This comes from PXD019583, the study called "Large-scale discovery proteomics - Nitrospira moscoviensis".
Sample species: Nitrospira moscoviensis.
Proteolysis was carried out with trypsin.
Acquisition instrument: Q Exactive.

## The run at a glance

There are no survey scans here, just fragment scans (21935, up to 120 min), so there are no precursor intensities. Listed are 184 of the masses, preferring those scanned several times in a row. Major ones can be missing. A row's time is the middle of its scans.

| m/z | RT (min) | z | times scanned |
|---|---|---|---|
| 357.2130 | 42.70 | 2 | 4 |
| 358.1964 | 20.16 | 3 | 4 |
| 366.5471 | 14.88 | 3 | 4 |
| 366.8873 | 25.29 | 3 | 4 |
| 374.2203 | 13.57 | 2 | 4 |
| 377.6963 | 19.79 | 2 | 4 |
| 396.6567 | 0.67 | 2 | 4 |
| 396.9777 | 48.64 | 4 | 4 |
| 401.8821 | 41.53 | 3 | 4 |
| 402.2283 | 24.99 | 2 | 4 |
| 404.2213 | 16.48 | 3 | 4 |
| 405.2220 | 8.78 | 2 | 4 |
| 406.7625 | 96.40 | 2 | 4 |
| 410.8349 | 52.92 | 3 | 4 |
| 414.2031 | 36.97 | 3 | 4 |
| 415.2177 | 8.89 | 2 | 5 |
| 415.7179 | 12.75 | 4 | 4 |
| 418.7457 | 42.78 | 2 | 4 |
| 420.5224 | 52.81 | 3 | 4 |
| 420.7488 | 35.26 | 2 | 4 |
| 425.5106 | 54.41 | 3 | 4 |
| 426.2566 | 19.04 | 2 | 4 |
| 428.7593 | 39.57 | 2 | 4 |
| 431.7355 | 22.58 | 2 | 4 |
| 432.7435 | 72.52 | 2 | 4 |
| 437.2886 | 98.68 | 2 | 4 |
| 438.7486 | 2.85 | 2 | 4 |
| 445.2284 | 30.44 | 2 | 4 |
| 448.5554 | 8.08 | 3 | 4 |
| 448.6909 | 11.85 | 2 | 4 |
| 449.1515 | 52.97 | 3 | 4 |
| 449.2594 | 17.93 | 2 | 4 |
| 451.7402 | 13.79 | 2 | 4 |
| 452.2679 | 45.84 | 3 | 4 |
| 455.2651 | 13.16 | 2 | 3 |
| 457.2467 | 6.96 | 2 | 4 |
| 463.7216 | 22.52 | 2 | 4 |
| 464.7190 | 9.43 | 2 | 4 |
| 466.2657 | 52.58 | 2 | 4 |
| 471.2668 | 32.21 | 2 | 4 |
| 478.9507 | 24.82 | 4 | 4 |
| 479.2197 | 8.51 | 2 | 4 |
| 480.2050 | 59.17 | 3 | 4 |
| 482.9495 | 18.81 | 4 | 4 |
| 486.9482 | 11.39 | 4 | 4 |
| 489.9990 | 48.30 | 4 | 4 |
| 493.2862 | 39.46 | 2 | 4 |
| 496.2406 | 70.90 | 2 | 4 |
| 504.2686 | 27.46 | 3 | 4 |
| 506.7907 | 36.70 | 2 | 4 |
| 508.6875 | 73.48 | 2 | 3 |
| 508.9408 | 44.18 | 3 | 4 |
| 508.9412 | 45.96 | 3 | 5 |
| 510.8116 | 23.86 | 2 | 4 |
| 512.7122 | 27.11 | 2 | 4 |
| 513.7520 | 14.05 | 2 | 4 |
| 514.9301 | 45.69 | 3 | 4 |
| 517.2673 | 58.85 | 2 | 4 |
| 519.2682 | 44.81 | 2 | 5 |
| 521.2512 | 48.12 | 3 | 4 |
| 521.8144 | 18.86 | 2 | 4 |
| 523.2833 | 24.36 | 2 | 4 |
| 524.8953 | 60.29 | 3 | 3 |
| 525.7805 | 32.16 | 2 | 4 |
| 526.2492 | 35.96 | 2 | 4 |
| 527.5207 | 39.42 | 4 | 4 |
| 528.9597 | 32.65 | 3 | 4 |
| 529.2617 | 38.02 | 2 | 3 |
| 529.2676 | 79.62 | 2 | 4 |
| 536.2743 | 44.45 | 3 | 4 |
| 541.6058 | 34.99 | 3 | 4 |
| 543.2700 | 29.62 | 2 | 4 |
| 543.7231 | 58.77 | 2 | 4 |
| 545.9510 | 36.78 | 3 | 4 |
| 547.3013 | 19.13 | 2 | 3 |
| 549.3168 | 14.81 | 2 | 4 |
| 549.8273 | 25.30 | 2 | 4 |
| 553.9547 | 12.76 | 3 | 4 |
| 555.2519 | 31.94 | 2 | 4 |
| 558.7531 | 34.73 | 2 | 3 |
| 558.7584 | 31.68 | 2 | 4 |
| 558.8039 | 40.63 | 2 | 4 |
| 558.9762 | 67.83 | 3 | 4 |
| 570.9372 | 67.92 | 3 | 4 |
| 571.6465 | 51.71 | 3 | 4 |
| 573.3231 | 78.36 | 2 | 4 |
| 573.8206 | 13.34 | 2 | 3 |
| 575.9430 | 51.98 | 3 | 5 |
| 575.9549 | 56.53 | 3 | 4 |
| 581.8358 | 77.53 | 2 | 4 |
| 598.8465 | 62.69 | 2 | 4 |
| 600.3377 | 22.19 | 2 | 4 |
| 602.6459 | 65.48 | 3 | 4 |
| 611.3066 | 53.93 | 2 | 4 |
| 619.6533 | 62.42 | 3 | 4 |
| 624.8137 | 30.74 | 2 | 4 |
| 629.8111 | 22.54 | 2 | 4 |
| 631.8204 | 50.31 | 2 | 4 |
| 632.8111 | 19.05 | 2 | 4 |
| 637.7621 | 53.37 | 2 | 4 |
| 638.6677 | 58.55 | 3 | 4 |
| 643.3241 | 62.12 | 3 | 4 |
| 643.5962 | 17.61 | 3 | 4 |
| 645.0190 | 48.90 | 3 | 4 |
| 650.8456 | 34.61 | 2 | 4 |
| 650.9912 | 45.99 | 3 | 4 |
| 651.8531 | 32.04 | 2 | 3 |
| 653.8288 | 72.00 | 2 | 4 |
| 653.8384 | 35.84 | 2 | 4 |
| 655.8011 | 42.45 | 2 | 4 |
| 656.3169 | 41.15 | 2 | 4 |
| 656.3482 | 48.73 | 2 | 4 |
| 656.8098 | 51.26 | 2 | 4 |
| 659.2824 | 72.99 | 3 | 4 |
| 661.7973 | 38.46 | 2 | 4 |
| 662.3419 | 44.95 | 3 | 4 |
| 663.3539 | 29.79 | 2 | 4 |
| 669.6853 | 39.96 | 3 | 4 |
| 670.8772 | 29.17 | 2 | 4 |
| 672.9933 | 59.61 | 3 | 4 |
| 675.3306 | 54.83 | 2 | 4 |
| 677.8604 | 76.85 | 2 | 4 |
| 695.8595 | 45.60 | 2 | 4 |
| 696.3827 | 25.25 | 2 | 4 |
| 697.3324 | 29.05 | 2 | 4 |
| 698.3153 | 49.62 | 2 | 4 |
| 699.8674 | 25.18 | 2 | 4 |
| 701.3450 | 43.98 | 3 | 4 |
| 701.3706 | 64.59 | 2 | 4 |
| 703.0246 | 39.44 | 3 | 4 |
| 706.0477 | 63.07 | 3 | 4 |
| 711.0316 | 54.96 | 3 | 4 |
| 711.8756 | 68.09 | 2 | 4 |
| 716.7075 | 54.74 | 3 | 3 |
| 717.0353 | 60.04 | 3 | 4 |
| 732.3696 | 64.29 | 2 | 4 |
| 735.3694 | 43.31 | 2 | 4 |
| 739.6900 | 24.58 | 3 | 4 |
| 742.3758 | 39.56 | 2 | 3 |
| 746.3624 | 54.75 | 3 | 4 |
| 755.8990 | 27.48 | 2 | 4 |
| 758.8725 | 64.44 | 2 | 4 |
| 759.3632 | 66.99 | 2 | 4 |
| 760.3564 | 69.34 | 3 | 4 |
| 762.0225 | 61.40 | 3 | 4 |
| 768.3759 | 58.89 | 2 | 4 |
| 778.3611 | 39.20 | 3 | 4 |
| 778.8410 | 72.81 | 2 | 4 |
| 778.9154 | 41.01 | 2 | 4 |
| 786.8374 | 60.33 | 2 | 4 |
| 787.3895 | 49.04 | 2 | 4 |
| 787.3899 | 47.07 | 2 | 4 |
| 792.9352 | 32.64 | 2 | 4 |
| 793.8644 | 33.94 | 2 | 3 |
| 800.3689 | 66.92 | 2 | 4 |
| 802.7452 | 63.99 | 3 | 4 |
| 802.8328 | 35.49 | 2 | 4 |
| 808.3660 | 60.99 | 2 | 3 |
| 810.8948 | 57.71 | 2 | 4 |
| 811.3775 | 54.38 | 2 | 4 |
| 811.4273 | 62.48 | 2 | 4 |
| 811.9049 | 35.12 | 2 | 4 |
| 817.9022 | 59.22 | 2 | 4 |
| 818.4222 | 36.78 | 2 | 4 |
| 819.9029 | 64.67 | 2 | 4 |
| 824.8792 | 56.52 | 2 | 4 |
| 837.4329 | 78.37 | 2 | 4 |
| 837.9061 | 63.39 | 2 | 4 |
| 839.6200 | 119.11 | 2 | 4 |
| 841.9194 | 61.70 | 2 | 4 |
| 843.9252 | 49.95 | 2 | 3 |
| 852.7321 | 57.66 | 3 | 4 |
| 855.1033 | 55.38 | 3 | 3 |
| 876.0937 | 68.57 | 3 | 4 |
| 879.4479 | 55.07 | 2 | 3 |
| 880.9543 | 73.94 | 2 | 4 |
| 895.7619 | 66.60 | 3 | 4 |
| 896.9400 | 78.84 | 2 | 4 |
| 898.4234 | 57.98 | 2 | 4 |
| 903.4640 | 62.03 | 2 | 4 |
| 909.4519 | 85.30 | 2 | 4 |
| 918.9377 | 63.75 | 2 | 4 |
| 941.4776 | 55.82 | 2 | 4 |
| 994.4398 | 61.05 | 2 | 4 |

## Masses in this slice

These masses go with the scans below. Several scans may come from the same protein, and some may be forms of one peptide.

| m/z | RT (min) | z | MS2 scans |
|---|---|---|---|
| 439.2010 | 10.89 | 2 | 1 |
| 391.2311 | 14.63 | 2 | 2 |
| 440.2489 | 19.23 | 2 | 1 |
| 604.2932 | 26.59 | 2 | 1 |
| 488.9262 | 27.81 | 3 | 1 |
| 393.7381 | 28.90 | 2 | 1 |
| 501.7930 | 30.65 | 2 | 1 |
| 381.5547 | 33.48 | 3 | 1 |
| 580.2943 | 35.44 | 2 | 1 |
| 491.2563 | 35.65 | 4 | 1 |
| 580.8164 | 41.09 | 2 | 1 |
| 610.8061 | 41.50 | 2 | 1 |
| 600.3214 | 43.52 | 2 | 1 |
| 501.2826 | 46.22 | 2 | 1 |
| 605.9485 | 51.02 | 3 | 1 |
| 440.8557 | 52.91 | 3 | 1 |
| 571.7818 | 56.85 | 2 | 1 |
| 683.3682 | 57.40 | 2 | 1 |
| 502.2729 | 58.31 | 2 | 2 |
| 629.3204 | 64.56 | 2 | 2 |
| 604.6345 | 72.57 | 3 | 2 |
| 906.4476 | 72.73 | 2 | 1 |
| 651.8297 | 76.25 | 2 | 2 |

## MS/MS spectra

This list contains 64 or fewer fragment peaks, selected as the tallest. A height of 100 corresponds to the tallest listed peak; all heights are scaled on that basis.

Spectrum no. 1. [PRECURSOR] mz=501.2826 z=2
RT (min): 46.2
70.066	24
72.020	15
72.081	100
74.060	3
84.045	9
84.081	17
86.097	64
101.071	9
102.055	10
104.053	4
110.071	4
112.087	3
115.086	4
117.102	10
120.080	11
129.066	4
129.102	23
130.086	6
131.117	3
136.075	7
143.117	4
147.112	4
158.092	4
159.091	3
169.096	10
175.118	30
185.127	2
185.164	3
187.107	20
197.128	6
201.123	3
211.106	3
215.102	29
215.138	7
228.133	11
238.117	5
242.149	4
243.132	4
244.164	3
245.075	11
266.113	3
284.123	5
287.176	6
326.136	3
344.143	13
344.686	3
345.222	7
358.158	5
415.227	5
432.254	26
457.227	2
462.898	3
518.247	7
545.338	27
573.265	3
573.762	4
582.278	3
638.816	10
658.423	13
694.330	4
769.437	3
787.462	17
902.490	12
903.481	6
Putative peptide: VDELISGIR
ID confidence: 99%
From: Cation efflux system protein CzcA (czcA, A0A0K2GHG2)
Labelled peaks: {"72.08": "imm(V)", "84.05": "imm(E-H2O)", "86.10": "imm(L/I)", "102.06": "imm(E)", "112.09": "imm(R-NH3)", "158.09": "y1-NH3", "175.12": "y1", "187.11": "a2", "201.12": "int. IS", "215.10": "b2", "215.14": "int. EL-CO", "243.13": "int. EL", "245.08": "int. DE", "326.14": "b3-H2O", "344.14": "b3", "345.22": "y3", "358.16": "int. DEL", "415.23": "y4-NH3", "432.25": "y4", "457.23": "b4", "545.34": "y5", "658.42": "y6", "787.46": "y7", "902.49": "y8"}

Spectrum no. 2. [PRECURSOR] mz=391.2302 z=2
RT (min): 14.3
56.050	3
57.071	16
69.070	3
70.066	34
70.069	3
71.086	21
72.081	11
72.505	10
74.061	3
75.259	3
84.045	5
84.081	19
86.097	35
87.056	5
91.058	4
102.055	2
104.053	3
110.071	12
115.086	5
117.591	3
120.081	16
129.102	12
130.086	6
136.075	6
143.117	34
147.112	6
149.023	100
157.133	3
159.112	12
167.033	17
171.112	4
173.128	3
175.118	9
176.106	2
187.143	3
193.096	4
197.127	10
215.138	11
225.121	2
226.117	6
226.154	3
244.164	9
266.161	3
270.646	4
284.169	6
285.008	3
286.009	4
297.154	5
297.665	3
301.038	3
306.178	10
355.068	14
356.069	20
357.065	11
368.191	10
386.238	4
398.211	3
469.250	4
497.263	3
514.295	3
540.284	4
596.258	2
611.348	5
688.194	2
Putative peptide: GLPQAAPK
ID confidence: 98%
From: Lipoprotein (NITMOv2_4595, A0A0K2GK38)
Labelled peaks: {"70.07": "imm(P)", "84.05": "imm(Q-NH3)", "84.08": "imm(K-NH3)", "86.10": "imm(L/I)", "129.10": "y1-H2O", "130.09": "y1-NH3", "143.12": "a2", "147.11": "y1", "171.11": "b2", "226.15": "y2-H2O", "244.16": "y2", "297.15": "int. PQA", "297.67": "y6-NH3++", "306.18": "y6++", "368.19": "int. PQAA", "386.24": "y4", "514.30": "y5", "611.35": "y6"}

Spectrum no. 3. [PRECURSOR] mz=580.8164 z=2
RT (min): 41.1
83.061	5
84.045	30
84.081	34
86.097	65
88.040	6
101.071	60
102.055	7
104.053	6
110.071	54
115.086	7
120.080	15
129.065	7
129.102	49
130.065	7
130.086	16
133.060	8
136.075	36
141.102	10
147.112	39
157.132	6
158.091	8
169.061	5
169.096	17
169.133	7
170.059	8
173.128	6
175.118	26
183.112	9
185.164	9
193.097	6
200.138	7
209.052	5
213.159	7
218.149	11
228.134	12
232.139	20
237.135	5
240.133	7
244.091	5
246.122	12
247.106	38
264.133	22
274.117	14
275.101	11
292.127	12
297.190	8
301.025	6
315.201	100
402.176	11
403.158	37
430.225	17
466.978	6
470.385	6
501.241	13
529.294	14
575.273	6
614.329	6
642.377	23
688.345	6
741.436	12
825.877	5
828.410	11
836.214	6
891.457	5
Putative peptide: QYQVLVDPAK
ID confidence: 99%
From: Cation efflux system protein CzcA (czcA, A0A0K2GHG2)
Labelled peaks: {"84.05": "imm(Q-NH3)", "84.08": "imm(K-NH3)", "86.10": "imm(L/I)", "88.04": "imm(D)", "101.07": "a1", "129.10": "y1-H2O", "130.09": "y1-NH3", "136.08": "imm(Y)", "141.10": "int. PA-CO", "147.11": "y1", "169.10": "int. PA", "185.16": "int. VL-CO", "200.14": "y2-H2O", "213.16": "int. VL", "218.15": "y2", "228.13": "int. QV", "264.13": "a2", "274.12": "b2-H2O", "275.10": "b2-NH3", "292.13": "b2", "297.19": "y3-H2O", "315.20": "y3", "402.18": "b3-H2O", "403.16": "b3-NH3", "430.23": "y4", "501.24": "b4-H2O", "529.29": "y5", "614.33": "b5-H2O", "642.38": "y6", "741.44": "y7", "828.41": "b7-H2O"}

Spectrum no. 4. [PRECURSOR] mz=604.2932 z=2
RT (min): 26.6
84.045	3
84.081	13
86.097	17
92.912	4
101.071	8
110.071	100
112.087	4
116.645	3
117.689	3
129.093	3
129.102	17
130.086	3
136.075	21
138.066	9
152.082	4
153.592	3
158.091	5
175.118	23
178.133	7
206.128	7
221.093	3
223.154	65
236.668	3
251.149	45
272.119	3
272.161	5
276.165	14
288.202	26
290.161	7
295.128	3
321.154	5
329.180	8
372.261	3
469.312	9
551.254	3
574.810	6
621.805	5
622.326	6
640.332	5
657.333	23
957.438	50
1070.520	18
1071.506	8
Putative peptide: HLGQDGVYYR
ID confidence: 90%
From: 6-phosphogluconolactonase (NITMOv2_0099, A0A0K2GJN2)
Labelled peaks: {"84.05": "imm(Q-NH3)", "86.10": "imm(L/I)", "101.07": "imm(Q)", "110.07": "imm(H)", "112.09": "imm(R-NH3)", "136.08": "imm(Y)", "158.09": "y1-NH3", "175.12": "y1", "223.15": "a2", "251.15": "b2", "290.16": "b3-H2O", "321.15": "y2-NH3", "551.25": "b5", "657.33": "y5", "957.44": "y8", "1070.52": "y9"}

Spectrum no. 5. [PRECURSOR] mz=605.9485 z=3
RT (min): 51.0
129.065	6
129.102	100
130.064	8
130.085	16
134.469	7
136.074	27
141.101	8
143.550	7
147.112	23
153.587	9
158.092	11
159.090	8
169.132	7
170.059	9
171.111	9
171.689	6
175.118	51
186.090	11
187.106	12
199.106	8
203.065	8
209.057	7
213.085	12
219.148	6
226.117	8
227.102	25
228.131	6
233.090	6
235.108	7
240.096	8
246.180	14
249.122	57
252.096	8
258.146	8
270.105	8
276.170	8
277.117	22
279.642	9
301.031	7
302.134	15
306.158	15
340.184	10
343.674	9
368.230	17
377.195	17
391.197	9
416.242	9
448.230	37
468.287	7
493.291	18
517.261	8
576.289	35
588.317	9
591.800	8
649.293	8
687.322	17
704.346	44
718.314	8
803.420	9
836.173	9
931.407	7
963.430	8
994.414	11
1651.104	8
Putative peptide: FEDFKDETVQQAAMR via the M+1 peak
ID confidence: 99%
From: 6-phosphofructokinase (NITMOv2_1057, A0A0K2G961)
Labelled peaks: {"158.09": "y1-NH3", "175.12": "y1", "249.12": "a2", "277.12": "b2", "306.16": "y2", "377.20": "y3", "391.20": "int. DFK", "448.23": "y4", "517.26": "y9++", "576.29": "y5", "649.29": "b5-H2O", "687.32": "y6-NH3", "704.35": "y6", "803.42": "y7", "994.41": "b8-H2O"}

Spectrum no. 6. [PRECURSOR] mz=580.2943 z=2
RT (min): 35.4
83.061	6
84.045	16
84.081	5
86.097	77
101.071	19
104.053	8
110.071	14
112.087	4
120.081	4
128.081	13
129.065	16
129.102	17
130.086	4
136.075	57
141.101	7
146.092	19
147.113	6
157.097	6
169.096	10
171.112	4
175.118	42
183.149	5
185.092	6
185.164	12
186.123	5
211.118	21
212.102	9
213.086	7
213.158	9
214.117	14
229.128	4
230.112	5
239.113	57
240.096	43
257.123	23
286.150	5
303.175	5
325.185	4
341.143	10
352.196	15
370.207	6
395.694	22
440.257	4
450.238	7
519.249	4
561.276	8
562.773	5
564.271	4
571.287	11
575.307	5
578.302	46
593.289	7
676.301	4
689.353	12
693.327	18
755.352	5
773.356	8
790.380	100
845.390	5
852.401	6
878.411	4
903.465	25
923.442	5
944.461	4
Putative peptide: QQLPDQFQR
ID confidence: 99%
From: Acetyl-coenzyme A carboxylase carboxyl transferase subunit beta (accD, A0A0K2GA92)
Labelled peaks: {"84.05": "imm(Q-NH3)", "86.10": "imm(L/I)", "101.07": "a1", "112.09": "imm(R-NH3)", "120.08": "imm(F)", "175.12": "y1", "185.09": "int. PD-CO", "213.09": "int. PD", "229.13": "a2", "239.11": "b2-H2O", "240.10": "b2-NH3", "257.12": "b2", "286.15": "y2-NH3", "303.18": "y2", "341.14": "int. PDQ", "352.20": "b3-H2O", "370.21": "b3", "395.69": "y6++", "561.28": "y4-NH3", "564.27": "b5-H2O", "571.29": "prec-H2O++", "578.30": "y4", "676.30": "y5-NH3", "693.33": "y5", "773.36": "y6-NH3", "790.38": "y6", "903.47": "y7"}

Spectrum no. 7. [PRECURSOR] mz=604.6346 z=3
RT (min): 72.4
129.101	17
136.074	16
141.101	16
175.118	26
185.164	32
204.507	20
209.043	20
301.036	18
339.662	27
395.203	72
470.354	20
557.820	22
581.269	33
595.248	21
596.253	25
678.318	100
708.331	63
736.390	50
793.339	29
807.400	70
Putative peptide: NHEDVLVLVDPADYGR
ID confidence: 99%
From: Bifunctional purine biosynthesis protein PurH (purH, A0A0K2GBZ2)
Labelled peaks: {"136.07": "imm(Y)", "175.12": "y1", "339.66": "y6++", "395.20": "y3", "581.27": "y5", "595.25": "b5", "678.32": "y6", "708.33": "b6", "793.34": "y7", "807.40": "b7"}

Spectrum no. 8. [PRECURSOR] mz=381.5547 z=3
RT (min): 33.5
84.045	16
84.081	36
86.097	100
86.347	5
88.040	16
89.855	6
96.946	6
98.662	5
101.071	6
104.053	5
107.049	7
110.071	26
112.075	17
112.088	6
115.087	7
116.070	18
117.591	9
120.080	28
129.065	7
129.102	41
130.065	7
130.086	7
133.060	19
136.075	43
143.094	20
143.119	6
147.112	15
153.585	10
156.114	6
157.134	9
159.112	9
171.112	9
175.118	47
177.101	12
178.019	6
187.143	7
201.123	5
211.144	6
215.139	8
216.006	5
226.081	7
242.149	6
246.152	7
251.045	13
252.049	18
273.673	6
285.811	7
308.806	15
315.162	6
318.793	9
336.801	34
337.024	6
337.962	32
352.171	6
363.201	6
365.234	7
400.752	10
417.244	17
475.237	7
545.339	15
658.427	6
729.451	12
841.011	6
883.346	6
Putative peptide: DQVAALKLER
ID confidence: 99%
From: Putative Soluble lytic murein transglycosylase (NITMOv2_4174, A0A0K2GI71)
Labelled peaks: {"84.05": "imm(E-H2O)", "84.08": "imm(K-NH3)", "86.10": "imm(L/I)", "88.04": "a1", "101.07": "imm(Q)", "112.09": "imm(R-NH3)", "175.12": "y1", "226.08": "b2-H2O", "242.15": "int. VAA", "315.16": "a3", "365.23": "y6++", "400.75": "y7++", "417.24": "y3", "545.34": "y4", "658.43": "y5"}

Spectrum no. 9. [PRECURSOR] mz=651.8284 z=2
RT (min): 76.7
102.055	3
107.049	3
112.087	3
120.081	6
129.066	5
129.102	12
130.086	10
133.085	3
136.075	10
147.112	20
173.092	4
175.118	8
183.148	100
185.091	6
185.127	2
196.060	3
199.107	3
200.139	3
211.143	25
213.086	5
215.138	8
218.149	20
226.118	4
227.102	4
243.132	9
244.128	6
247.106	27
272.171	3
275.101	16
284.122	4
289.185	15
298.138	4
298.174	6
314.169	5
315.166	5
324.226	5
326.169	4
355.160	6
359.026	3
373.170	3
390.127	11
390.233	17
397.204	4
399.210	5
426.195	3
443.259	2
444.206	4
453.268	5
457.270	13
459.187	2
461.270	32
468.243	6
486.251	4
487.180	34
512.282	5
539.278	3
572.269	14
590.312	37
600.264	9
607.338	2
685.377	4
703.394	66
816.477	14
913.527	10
Putative peptide: [Gln->pyro-Glu]-QYDPILEATAAK
ID confidence: 99%
From: Putative Thioredoxin (NITMOv2_4333, A0A0K2GIL5)
Labelled peaks: {"102.06": "imm(E)", "129.10": "y1-H2O", "130.09": "y1-NH3", "136.08": "imm(Y)", "147.11": "y1", "173.09": "int. AT", "183.15": "int. PI-CO", "185.09": "int. DP-CO", "200.14": "y2-H2O", "211.14": "int. PI", "213.09": "int. DP", "215.14": "int. LE-CO", "218.15": "y2", "226.12": "int. ATA-H2O", "243.13": "int. LE", "244.13": "int. ATA", "247.11": "a2", "275.10": "b2", "289.19": "y3", "314.17": "int. LEA", "315.17": "int. ATAA", "324.23": "int. PIL", "326.17": "int. DPI", "373.17": "int. EATA", "390.13": "b3", "390.23": "y4", "443.26": "y5-H2O", "453.27": "int. PILE", "457.27": "y9++", "459.19": "a4", "461.27": "y5", "487.18": "b4", "572.27": "a5", "590.31": "y6", "600.26": "b5", "703.39": "y7", "816.48": "y8", "913.53": "y9"}

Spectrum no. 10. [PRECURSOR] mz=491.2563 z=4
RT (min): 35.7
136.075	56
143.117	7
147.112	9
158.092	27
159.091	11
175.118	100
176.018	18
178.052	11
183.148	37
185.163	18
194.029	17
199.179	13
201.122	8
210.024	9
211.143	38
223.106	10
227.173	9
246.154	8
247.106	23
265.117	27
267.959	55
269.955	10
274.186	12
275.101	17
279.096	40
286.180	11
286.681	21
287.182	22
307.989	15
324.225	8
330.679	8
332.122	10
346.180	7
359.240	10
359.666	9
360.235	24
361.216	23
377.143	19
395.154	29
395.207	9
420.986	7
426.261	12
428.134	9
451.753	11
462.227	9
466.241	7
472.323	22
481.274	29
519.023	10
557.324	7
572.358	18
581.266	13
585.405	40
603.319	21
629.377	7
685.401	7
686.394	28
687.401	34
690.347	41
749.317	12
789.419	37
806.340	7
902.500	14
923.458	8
Putative peptide: LGPHDNDTPLIVSQDGKR
ID confidence: 90%
From: 6-phosphogluconolactonase (NITMOv2_0099, A0A0K2GJN2)
Labelled peaks: {"143.12": "a2", "158.09": "y1-NH3", "159.09": "y4+++", "175.12": "y1", "286.18": "y2-NH3", "324.23": "int. PLI", "360.24": "y3", "395.21": "y7++", "451.75": "y8++", "603.32": "y5", "690.35": "y6", "749.32": "b7", "789.42": "y7", "902.50": "y8"}

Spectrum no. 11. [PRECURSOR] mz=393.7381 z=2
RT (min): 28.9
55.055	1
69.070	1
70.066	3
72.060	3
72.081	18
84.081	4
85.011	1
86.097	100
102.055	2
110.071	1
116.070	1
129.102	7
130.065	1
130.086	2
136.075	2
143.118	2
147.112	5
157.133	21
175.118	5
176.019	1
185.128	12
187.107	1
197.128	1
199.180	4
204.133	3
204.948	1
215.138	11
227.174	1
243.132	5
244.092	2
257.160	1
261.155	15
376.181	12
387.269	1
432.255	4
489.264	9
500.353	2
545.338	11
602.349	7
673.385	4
Putative peptide: LAIIDGGK
ID confidence: 99%
From: Daunorubicin/doxorubicin resistance ATP-binding protein DrrA (drrA, A0A0K2G7I3)
Labelled peaks: {"84.08": "imm(K-NH3)", "86.10": "imm(L/I)", "129.10": "y1-H2O", "130.09": "y1-NH3", "147.11": "y1", "157.13": "a2", "185.13": "b2", "187.11": "y2-NH3", "199.18": "int. II-CO", "204.13": "y2", "227.17": "int. II", "261.16": "y3", "376.18": "y4", "489.26": "y5", "602.35": "y6", "673.39": "y7"}

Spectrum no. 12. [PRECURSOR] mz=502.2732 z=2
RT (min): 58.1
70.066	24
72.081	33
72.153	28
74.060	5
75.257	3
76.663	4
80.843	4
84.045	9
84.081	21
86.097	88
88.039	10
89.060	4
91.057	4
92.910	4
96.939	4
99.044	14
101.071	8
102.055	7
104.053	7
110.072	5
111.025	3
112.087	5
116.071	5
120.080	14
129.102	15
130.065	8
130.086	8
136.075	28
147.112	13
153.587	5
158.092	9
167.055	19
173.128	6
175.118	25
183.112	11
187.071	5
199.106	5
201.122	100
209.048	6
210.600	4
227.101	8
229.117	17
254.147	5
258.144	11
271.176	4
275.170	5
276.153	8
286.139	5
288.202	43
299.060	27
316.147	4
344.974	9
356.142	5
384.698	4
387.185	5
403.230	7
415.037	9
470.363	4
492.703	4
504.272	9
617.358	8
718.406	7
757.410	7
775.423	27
Putative peptide: DLGTLTDLR
ID confidence: 99%
From: Bifunctional purine biosynthesis protein PurH (purH, A0A0K2GBZ2)
Labelled peaks: {"74.06": "imm(T)", "86.10": "imm(L/I)", "88.04": "a1", "112.09": "imm(R-NH3)", "158.09": "y1-NH3", "175.12": "y1", "201.12": "a2", "229.12": "b2", "258.14": "a3", "271.18": "y2-NH3", "286.14": "b3", "288.20": "y2", "387.19": "b4", "403.23": "y3", "504.27": "y4", "617.36": "y5", "718.41": "y6", "757.41": "y7-H2O", "775.42": "y7"}

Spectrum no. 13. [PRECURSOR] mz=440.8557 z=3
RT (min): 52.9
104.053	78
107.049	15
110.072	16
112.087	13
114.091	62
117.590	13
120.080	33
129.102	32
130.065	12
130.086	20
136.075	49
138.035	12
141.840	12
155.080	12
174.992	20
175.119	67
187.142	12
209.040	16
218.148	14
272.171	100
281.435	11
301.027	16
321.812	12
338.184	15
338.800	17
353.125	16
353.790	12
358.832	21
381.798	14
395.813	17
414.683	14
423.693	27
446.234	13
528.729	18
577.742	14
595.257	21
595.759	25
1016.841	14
Putative peptide: unassigned

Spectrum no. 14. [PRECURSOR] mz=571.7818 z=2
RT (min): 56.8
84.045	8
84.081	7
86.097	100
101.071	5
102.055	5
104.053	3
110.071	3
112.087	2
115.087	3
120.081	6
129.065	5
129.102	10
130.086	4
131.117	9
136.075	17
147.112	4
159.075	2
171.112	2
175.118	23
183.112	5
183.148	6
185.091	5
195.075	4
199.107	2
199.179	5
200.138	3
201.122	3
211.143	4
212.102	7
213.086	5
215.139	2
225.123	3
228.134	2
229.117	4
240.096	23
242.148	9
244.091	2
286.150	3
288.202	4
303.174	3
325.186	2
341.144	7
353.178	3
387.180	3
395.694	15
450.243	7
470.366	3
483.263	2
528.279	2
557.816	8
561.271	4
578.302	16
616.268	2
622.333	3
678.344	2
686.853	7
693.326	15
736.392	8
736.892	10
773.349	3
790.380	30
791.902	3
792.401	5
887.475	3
Compared with scan 6, the neutral mass is about 17.03 Da lighter. Shared peaks include that scan's y1, y2, y4, y6 and y6++. Moved by the same mass: that scan's b2 to 240.10, b3 to 353.18.
Putative peptide: [Gln->pyro-Glu]-QQLPDQFQR
ID confidence: 99%
From: Acetyl-coenzyme A carboxylase carboxyl transferase subunit beta (accD, A0A0K2GA92)
Labelled peaks: {"84.05": "a1", "86.10": "imm(L/I)", "101.07": "imm(Q)", "112.09": "imm(R-NH3)", "120.08": "imm(F)", "175.12": "y1", "183.15": "int. LP-CO", "185.09": "int. PD-CO", "211.14": "int. LP", "212.10": "a2", "213.09": "int. PD", "240.10": "b2", "242.15": "int. QL", "244.09": "int. DQ", "286.15": "y2-NH3", "303.17": "y2", "325.19": "a3", "341.14": "int. PDQ", "353.18": "b3", "387.18": "y6-NH3++", "395.69": "y6++", "561.27": "y4-NH3", "578.30": "y4", "616.27": "int. PDQFQ", "693.33": "b6", "773.35": "y6-NH3", "790.38": "y6"}

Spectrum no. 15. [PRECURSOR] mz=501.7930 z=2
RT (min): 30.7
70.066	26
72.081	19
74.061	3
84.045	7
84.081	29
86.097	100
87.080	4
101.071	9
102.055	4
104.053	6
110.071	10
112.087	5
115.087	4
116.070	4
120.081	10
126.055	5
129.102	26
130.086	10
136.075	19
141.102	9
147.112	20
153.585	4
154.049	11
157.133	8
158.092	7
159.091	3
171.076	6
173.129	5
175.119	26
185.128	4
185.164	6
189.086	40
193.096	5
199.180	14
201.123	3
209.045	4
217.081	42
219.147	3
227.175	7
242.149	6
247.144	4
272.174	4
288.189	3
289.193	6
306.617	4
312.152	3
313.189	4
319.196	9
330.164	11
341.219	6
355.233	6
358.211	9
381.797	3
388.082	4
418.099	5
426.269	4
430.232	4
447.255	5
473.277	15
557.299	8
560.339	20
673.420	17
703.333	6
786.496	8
Putative peptide: SEIILQATK
ID confidence: 99%
From: Cation efflux system protein CzcA (czcA, A0A0K2GHG2)
Labelled peaks: {"74.06": "imm(T)", "84.05": "imm(E-H2O)", "84.08": "imm(K-NH3)", "86.10": "imm(L/I)", "101.07": "imm(Q)", "102.06": "imm(E)", "129.10": "y1-H2O", "130.09": "y1-NH3", "147.11": "y1", "189.09": "a2", "199.18": "int. II-CO", "217.08": "b2", "227.18": "int. II", "242.15": "int. LQ", "312.15": "b3-H2O", "319.20": "y3", "330.16": "b3", "355.23": "int. ILQ", "426.27": "int. ILQA", "430.23": "y4-NH3", "447.26": "y4", "560.34": "y5", "673.42": "y6"}

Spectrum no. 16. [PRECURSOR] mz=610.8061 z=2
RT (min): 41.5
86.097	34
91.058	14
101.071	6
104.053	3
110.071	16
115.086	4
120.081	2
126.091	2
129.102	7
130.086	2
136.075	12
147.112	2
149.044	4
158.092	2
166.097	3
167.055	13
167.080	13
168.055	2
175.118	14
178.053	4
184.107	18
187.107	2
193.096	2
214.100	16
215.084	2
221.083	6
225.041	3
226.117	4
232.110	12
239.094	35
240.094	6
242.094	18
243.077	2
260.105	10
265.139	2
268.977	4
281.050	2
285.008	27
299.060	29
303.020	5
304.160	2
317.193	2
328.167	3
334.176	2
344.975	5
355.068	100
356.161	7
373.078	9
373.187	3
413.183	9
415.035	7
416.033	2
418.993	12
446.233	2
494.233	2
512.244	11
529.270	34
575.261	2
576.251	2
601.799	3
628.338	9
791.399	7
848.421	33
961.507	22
Putative peptide: QMIGYVPQER
ID confidence: 99%
From: Daunorubicin/doxorubicin resistance ATP-binding protein DrrA (drrA, A0A0K2G7I3)
Labelled peaks: {"86.10": "imm(L/I)", "101.07": "a1", "104.05": "imm(M)", "136.08": "imm(Y)", "158.09": "y1-NH3", "175.12": "y1", "232.11": "a2", "242.09": "b2-H2O", "243.08": "b2-NH3", "260.11": "b2", "304.16": "y2", "334.18": "int. IGY", "356.16": "b3-NH3", "373.19": "b3", "413.18": "b4-NH3", "512.24": "y4-NH3", "529.27": "y4", "575.26": "b5-H2O", "576.25": "b5-NH3", "601.80": "prec-H2O++", "628.34": "y5", "791.40": "y6", "848.42": "y7", "961.51": "y8"}

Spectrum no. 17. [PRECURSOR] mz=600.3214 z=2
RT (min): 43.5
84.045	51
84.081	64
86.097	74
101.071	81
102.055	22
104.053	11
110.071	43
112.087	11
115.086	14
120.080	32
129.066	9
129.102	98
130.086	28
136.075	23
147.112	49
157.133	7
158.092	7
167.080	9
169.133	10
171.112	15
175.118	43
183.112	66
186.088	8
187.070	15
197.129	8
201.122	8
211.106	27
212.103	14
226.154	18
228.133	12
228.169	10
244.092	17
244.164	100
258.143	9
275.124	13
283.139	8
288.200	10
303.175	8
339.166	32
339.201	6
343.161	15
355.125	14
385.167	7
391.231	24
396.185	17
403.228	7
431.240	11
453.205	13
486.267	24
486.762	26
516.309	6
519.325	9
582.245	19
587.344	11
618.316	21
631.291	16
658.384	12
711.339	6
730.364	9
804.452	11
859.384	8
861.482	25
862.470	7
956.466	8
Putative peptide: [Gln->pyro-Glu]-QVQGGEVKFPK
ID confidence: 99%
From: Bifunctional purine biosynthesis protein PurH (purH, A0A0K2GBZ2)
Labelled peaks: {"84.05": "a1", "84.08": "imm(K-NH3)", "101.07": "imm(Q)", "102.06": "imm(E)", "120.08": "imm(F)", "129.10": "y1-H2O", "130.09": "y1-NH3", "147.11": "y1", "158.09": "int. QG-CO", "183.11": "a2", "186.09": "int. QG", "187.07": "int. GE", "211.11": "b2", "226.15": "y2-H2O", "228.13": "int. VQ", "228.17": "int. VK", "244.09": "int. GGE", "244.16": "y2", "339.17": "b3", "343.16": "int. GGEV", "391.23": "y3", "396.19": "b4", "431.24": "y8++", "453.21": "b5", "486.27": "y9-H2O++", "486.76": "y9-NH3++", "519.33": "y4", "582.25": "b6", "804.45": "y7", "861.48": "y8", "956.47": "b9"}

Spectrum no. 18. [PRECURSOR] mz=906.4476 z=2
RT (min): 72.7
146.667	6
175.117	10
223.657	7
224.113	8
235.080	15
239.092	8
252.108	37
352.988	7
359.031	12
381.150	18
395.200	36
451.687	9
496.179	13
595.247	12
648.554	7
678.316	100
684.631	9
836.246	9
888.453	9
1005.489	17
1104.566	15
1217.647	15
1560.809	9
The same neutral mass as scan 7, at another charge and at about the same time. Recurring here: scan 7's b5, y1, y3 and y6.
Putative peptide: NHEDVLVLVDPADYGR
ID confidence: 99%
From: Bifunctional purine biosynthesis protein PurH (purH, A0A0K2GBZ2)
Labelled peaks: {"175.12": "y1", "224.11": "a2", "235.08": "b2-NH3", "252.11": "b2", "381.15": "b3", "395.20": "y3", "496.18": "b4", "595.25": "b5", "678.32": "y6", "1005.49": "y9", "1104.57": "y10", "1217.65": "y11", "1560.81": "y14"}

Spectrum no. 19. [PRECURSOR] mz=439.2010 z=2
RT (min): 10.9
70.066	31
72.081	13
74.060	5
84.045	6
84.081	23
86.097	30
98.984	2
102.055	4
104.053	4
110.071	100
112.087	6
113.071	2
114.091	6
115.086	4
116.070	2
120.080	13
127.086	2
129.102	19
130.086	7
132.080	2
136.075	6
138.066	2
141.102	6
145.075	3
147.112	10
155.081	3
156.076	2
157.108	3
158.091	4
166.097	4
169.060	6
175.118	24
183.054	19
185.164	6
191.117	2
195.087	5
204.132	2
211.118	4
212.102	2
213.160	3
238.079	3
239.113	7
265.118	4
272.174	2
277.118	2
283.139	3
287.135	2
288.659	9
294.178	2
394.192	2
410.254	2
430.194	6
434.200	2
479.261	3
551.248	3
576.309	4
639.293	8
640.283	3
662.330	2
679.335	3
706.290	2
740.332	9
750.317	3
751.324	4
Putative peptide: HTGMFER
ID confidence: 85%
From: 16S rRNA (cytosine(967)-C(5))-methyltransferase (rsmB, A0A0K2G746)
Labelled peaks: {"74.06": "imm(T)", "84.05": "imm(E-H2O)", "102.06": "imm(E)", "104.05": "imm(M)", "110.07": "imm(H)", "112.09": "imm(R-NH3)", "120.08": "imm(F)", "157.11": "y1-H2O", "158.09": "y1-NH3", "175.12": "y1", "211.12": "a2", "239.11": "b2", "287.14": "y2-NH3", "430.19": "prec-H2O++", "434.20": "y3-NH3", "639.29": "y5", "740.33": "y6"}

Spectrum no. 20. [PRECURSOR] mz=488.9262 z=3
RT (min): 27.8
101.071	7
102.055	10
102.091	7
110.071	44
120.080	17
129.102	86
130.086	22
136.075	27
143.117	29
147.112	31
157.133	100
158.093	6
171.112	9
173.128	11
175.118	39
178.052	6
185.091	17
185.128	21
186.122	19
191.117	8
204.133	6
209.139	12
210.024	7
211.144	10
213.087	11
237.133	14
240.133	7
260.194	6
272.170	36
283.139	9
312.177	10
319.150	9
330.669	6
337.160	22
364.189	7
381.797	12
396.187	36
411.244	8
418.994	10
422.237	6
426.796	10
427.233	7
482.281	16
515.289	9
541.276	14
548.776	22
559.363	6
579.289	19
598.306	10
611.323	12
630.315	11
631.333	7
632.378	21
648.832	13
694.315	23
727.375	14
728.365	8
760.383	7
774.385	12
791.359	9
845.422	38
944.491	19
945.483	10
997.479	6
Putative peptide: AIAQHVAYEAVHR
ID confidence: 99%
From: 6-phosphofructokinase (NITMOv2_1057, A0A0K2G961)
Labelled peaks: {"101.07": "imm(Q)", "102.06": "imm(E)", "110.07": "imm(H)", "136.08": "imm(Y)", "157.13": "a2", "158.09": "y1-NH3", "175.12": "y1", "185.13": "b2", "312.18": "y2", "337.16": "int. AQH", "411.24": "y3", "482.28": "y4", "541.28": "y9++", "611.32": "y5", "774.39": "y6", "845.42": "y7", "944.49": "y8"}

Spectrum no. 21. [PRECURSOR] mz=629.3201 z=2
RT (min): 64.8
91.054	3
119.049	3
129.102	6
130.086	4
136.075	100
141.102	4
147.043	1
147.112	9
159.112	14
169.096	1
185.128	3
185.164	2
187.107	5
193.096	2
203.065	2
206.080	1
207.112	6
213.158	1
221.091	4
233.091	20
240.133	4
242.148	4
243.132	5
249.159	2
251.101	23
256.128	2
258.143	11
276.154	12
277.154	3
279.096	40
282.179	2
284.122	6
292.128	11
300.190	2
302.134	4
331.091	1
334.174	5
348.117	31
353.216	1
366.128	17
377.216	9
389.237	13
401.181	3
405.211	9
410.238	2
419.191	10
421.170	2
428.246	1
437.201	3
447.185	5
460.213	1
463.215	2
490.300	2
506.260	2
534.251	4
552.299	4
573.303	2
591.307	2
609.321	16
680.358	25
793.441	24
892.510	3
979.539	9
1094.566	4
Putative peptide: YDSVIAGYLEK
ID confidence: 99%
From: Bifunctional purine biosynthesis protein PurH (purH, A0A0K2GBZ2)
Labelled peaks: {"129.10": "y1-H2O", "130.09": "y1-NH3", "136.08": "imm(Y)", "147.11": "y1", "159.11": "int. SV-CO", "169.10": "int. SV-H2O", "185.13": "int. IA", "185.16": "int. VI-CO", "187.11": "int. SV", "193.10": "int. GY-CO", "203.07": "int. DS", "213.16": "int. VI", "221.09": "int. GY", "242.15": "int. IAG", "243.13": "int. LE", "249.16": "int. YL-CO", "251.10": "a2", "258.14": "y2-H2O", "276.15": "y2", "277.15": "int. YL", "279.10": "b2", "282.18": "int. SVI-H2O", "284.12": "int. DSV-H2O", "292.13": "int. AGY", "300.19": "int. SVI", "302.13": "int. DSV", "334.17": "int. GYL", "348.12": "b3-H2O", "366.13": "b3", "389.24": "y3", "405.21": "int. IAGY", "447.19": "b4-H2O", "463.22": "int. GYLE", "552.30": "y4", "591.31": "y5-H2O", "609.32": "y5", "680.36": "y6", "793.44": "y7", "892.51": "y8", "979.54": "y9", "1094.57": "y10"}

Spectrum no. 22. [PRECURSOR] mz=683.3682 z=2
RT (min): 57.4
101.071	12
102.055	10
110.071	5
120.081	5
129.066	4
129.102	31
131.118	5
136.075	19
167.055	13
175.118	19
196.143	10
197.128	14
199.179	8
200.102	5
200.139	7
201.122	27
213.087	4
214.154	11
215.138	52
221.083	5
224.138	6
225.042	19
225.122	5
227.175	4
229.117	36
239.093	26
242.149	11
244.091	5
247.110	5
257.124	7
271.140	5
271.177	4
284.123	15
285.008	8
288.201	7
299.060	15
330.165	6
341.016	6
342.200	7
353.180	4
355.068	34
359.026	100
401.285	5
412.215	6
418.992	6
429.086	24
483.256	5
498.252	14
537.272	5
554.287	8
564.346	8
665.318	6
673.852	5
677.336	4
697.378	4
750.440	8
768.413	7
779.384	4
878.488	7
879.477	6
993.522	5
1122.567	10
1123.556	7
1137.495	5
Putative peptide: DLLQQAAKPADPV
ID confidence: 99%
From: CBS domain-containing protein (NITMOv2_4286, A0A0K2GI67)
Labelled peaks: {"101.07": "imm(Q)", "197.13": "y2-H2O", "201.12": "a2", "215.14": "y2", "229.12": "b2", "271.14": "int. QAA", "271.18": "int. AAK", "284.12": "int. PAD", "330.17": "y3", "342.20": "b3", "412.22": "int. KPAD", "498.25": "y5", "697.38": "y7", "768.41": "y8"}

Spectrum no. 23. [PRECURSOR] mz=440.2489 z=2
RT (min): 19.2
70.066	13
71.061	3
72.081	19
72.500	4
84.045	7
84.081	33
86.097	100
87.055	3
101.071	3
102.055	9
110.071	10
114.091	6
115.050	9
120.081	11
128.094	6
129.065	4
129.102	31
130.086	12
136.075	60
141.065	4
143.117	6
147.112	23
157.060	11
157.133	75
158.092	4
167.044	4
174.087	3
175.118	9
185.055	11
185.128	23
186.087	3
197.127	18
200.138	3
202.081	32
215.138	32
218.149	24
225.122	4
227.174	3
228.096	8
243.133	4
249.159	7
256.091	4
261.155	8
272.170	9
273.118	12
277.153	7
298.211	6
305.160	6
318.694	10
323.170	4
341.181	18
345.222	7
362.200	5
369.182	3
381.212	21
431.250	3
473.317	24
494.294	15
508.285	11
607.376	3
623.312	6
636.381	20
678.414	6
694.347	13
Putative peptide: SNAIIYAK
ID confidence: 99%
From: Bifunctional purine biosynthesis protein PurH (purH, A0A0K2GBZ2)
Labelled peaks: {"84.08": "imm(K-NH3)", "86.10": "imm(L/I)", "87.06": "imm(N)", "129.10": "y1-H2O", "130.09": "y1-NH3", "136.08": "imm(Y)", "147.11": "y1", "174.09": "a2", "185.06": "b2-NH3", "200.14": "y2-H2O", "202.08": "b2", "218.15": "y2", "256.09": "b3-NH3", "273.12": "b3", "298.21": "int. AII", "381.21": "y3", "494.29": "y4", "607.38": "y5", "678.41": "y6"}

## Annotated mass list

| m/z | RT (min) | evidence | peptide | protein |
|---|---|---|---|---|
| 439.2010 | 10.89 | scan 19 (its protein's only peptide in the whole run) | HTGMFER | rsmB (rests on one peptide) |
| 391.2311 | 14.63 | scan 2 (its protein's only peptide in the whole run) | GLPQAAPK | Lipoprotein (A0A0K2GK38) (rests on one peptide) |
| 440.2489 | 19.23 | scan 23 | SNAIIYAK | purH |
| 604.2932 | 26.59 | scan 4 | HLGQDGVYYR | 6-phosphogluconolactonase (A0A0K2GJN2) |
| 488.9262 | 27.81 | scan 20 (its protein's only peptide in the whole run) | AIAQHVAYEAVHR | 6-phosphofructokinase (A0A0K2G961) (rests on one peptide) |
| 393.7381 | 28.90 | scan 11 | LAIIDGGK | drrA |
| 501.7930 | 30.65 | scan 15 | SEIILQATK | czcA |
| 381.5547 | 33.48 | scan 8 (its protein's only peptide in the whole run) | DQVAALKLER | Putative Soluble lytic murein transglycosylase (A0A0K2GI71) (rests on one peptide) |
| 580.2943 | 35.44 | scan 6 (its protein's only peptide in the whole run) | QQLPDQFQR | accD (rests on one peptide) |
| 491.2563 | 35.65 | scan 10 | LGPHDNDTPLIVSQDGKR | 6-phosphogluconolactonase (A0A0K2GJN2) |
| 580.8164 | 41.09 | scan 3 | QYQVLVDPAK | czcA |
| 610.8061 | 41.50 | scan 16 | QMIGYVPQER | drrA |
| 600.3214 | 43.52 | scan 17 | [Gln->pyro-Glu]-QVQGGEVKFPK | purH |
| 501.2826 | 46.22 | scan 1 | VDELISGIR | czcA |
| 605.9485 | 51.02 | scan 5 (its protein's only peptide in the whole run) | FEDFKDETVQQAAMR via the M+1 peak | 6-phosphofructokinase (A0A0K2G961) (rests on one peptide) |
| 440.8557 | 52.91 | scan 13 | unknown | - |
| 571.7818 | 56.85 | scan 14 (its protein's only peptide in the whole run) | [Gln->pyro-Glu]-QQLPDQFQR | accD (rests on one peptide) |
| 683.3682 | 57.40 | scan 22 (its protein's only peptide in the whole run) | DLLQQAAKPADPV | CBS domain-containing protein (A0A0K2GI67) (rests on one peptide) |
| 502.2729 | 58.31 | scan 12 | DLGTLTDLR | purH |
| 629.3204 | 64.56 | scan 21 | YDSVIAGYLEK | purH |
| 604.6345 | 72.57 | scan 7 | NHEDVLVLVDPADYGR | purH |
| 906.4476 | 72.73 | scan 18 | NHEDVLVLVDPADYGR | purH |
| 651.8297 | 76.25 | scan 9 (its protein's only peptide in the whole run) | [Gln->pyro-Glu]-QYDPILEATAAK | Putative Thioredoxin (A0A0K2GIL5) (rests on one peptide) |

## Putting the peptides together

- Scans 1, 3 and 15: 3 peptides of Cation efflux system protein CzcA (czcA, A0A0K2GHG2). These scans cover residues 194-203, 440-448 and 673-681 of its 1044 residues.
- Scans 4 and 10: 2 peptides of 6-phosphogluconolactonase (NITMOv2_0099, A0A0K2GJN2). These scans cover residues 56-73 and 418-427 of its 439 residues.
- Scans 5 and 20: 2 peptides of 6-phosphofructokinase (NITMOv2_1057, A0A0K2G961). These scans cover residues 496-510 and 712-724 of its 776 residues.
- Scans 7, 12, 17, 18, 21 and 23: 5 peptides of Bifunctional purine biosynthesis protein PurH (purH, A0A0K2GBZ2). These scans cover residues 139-154, 183-204, 382-390 and 420-427 of its 517 residues.
- Scans 11 and 16: 2 peptides of Daunorubicin/doxorubicin resistance ATP-binding protein DrrA (drrA, A0A0K2G7I3). These scans cover residues 79-88 and 207-214 of its 322 residues.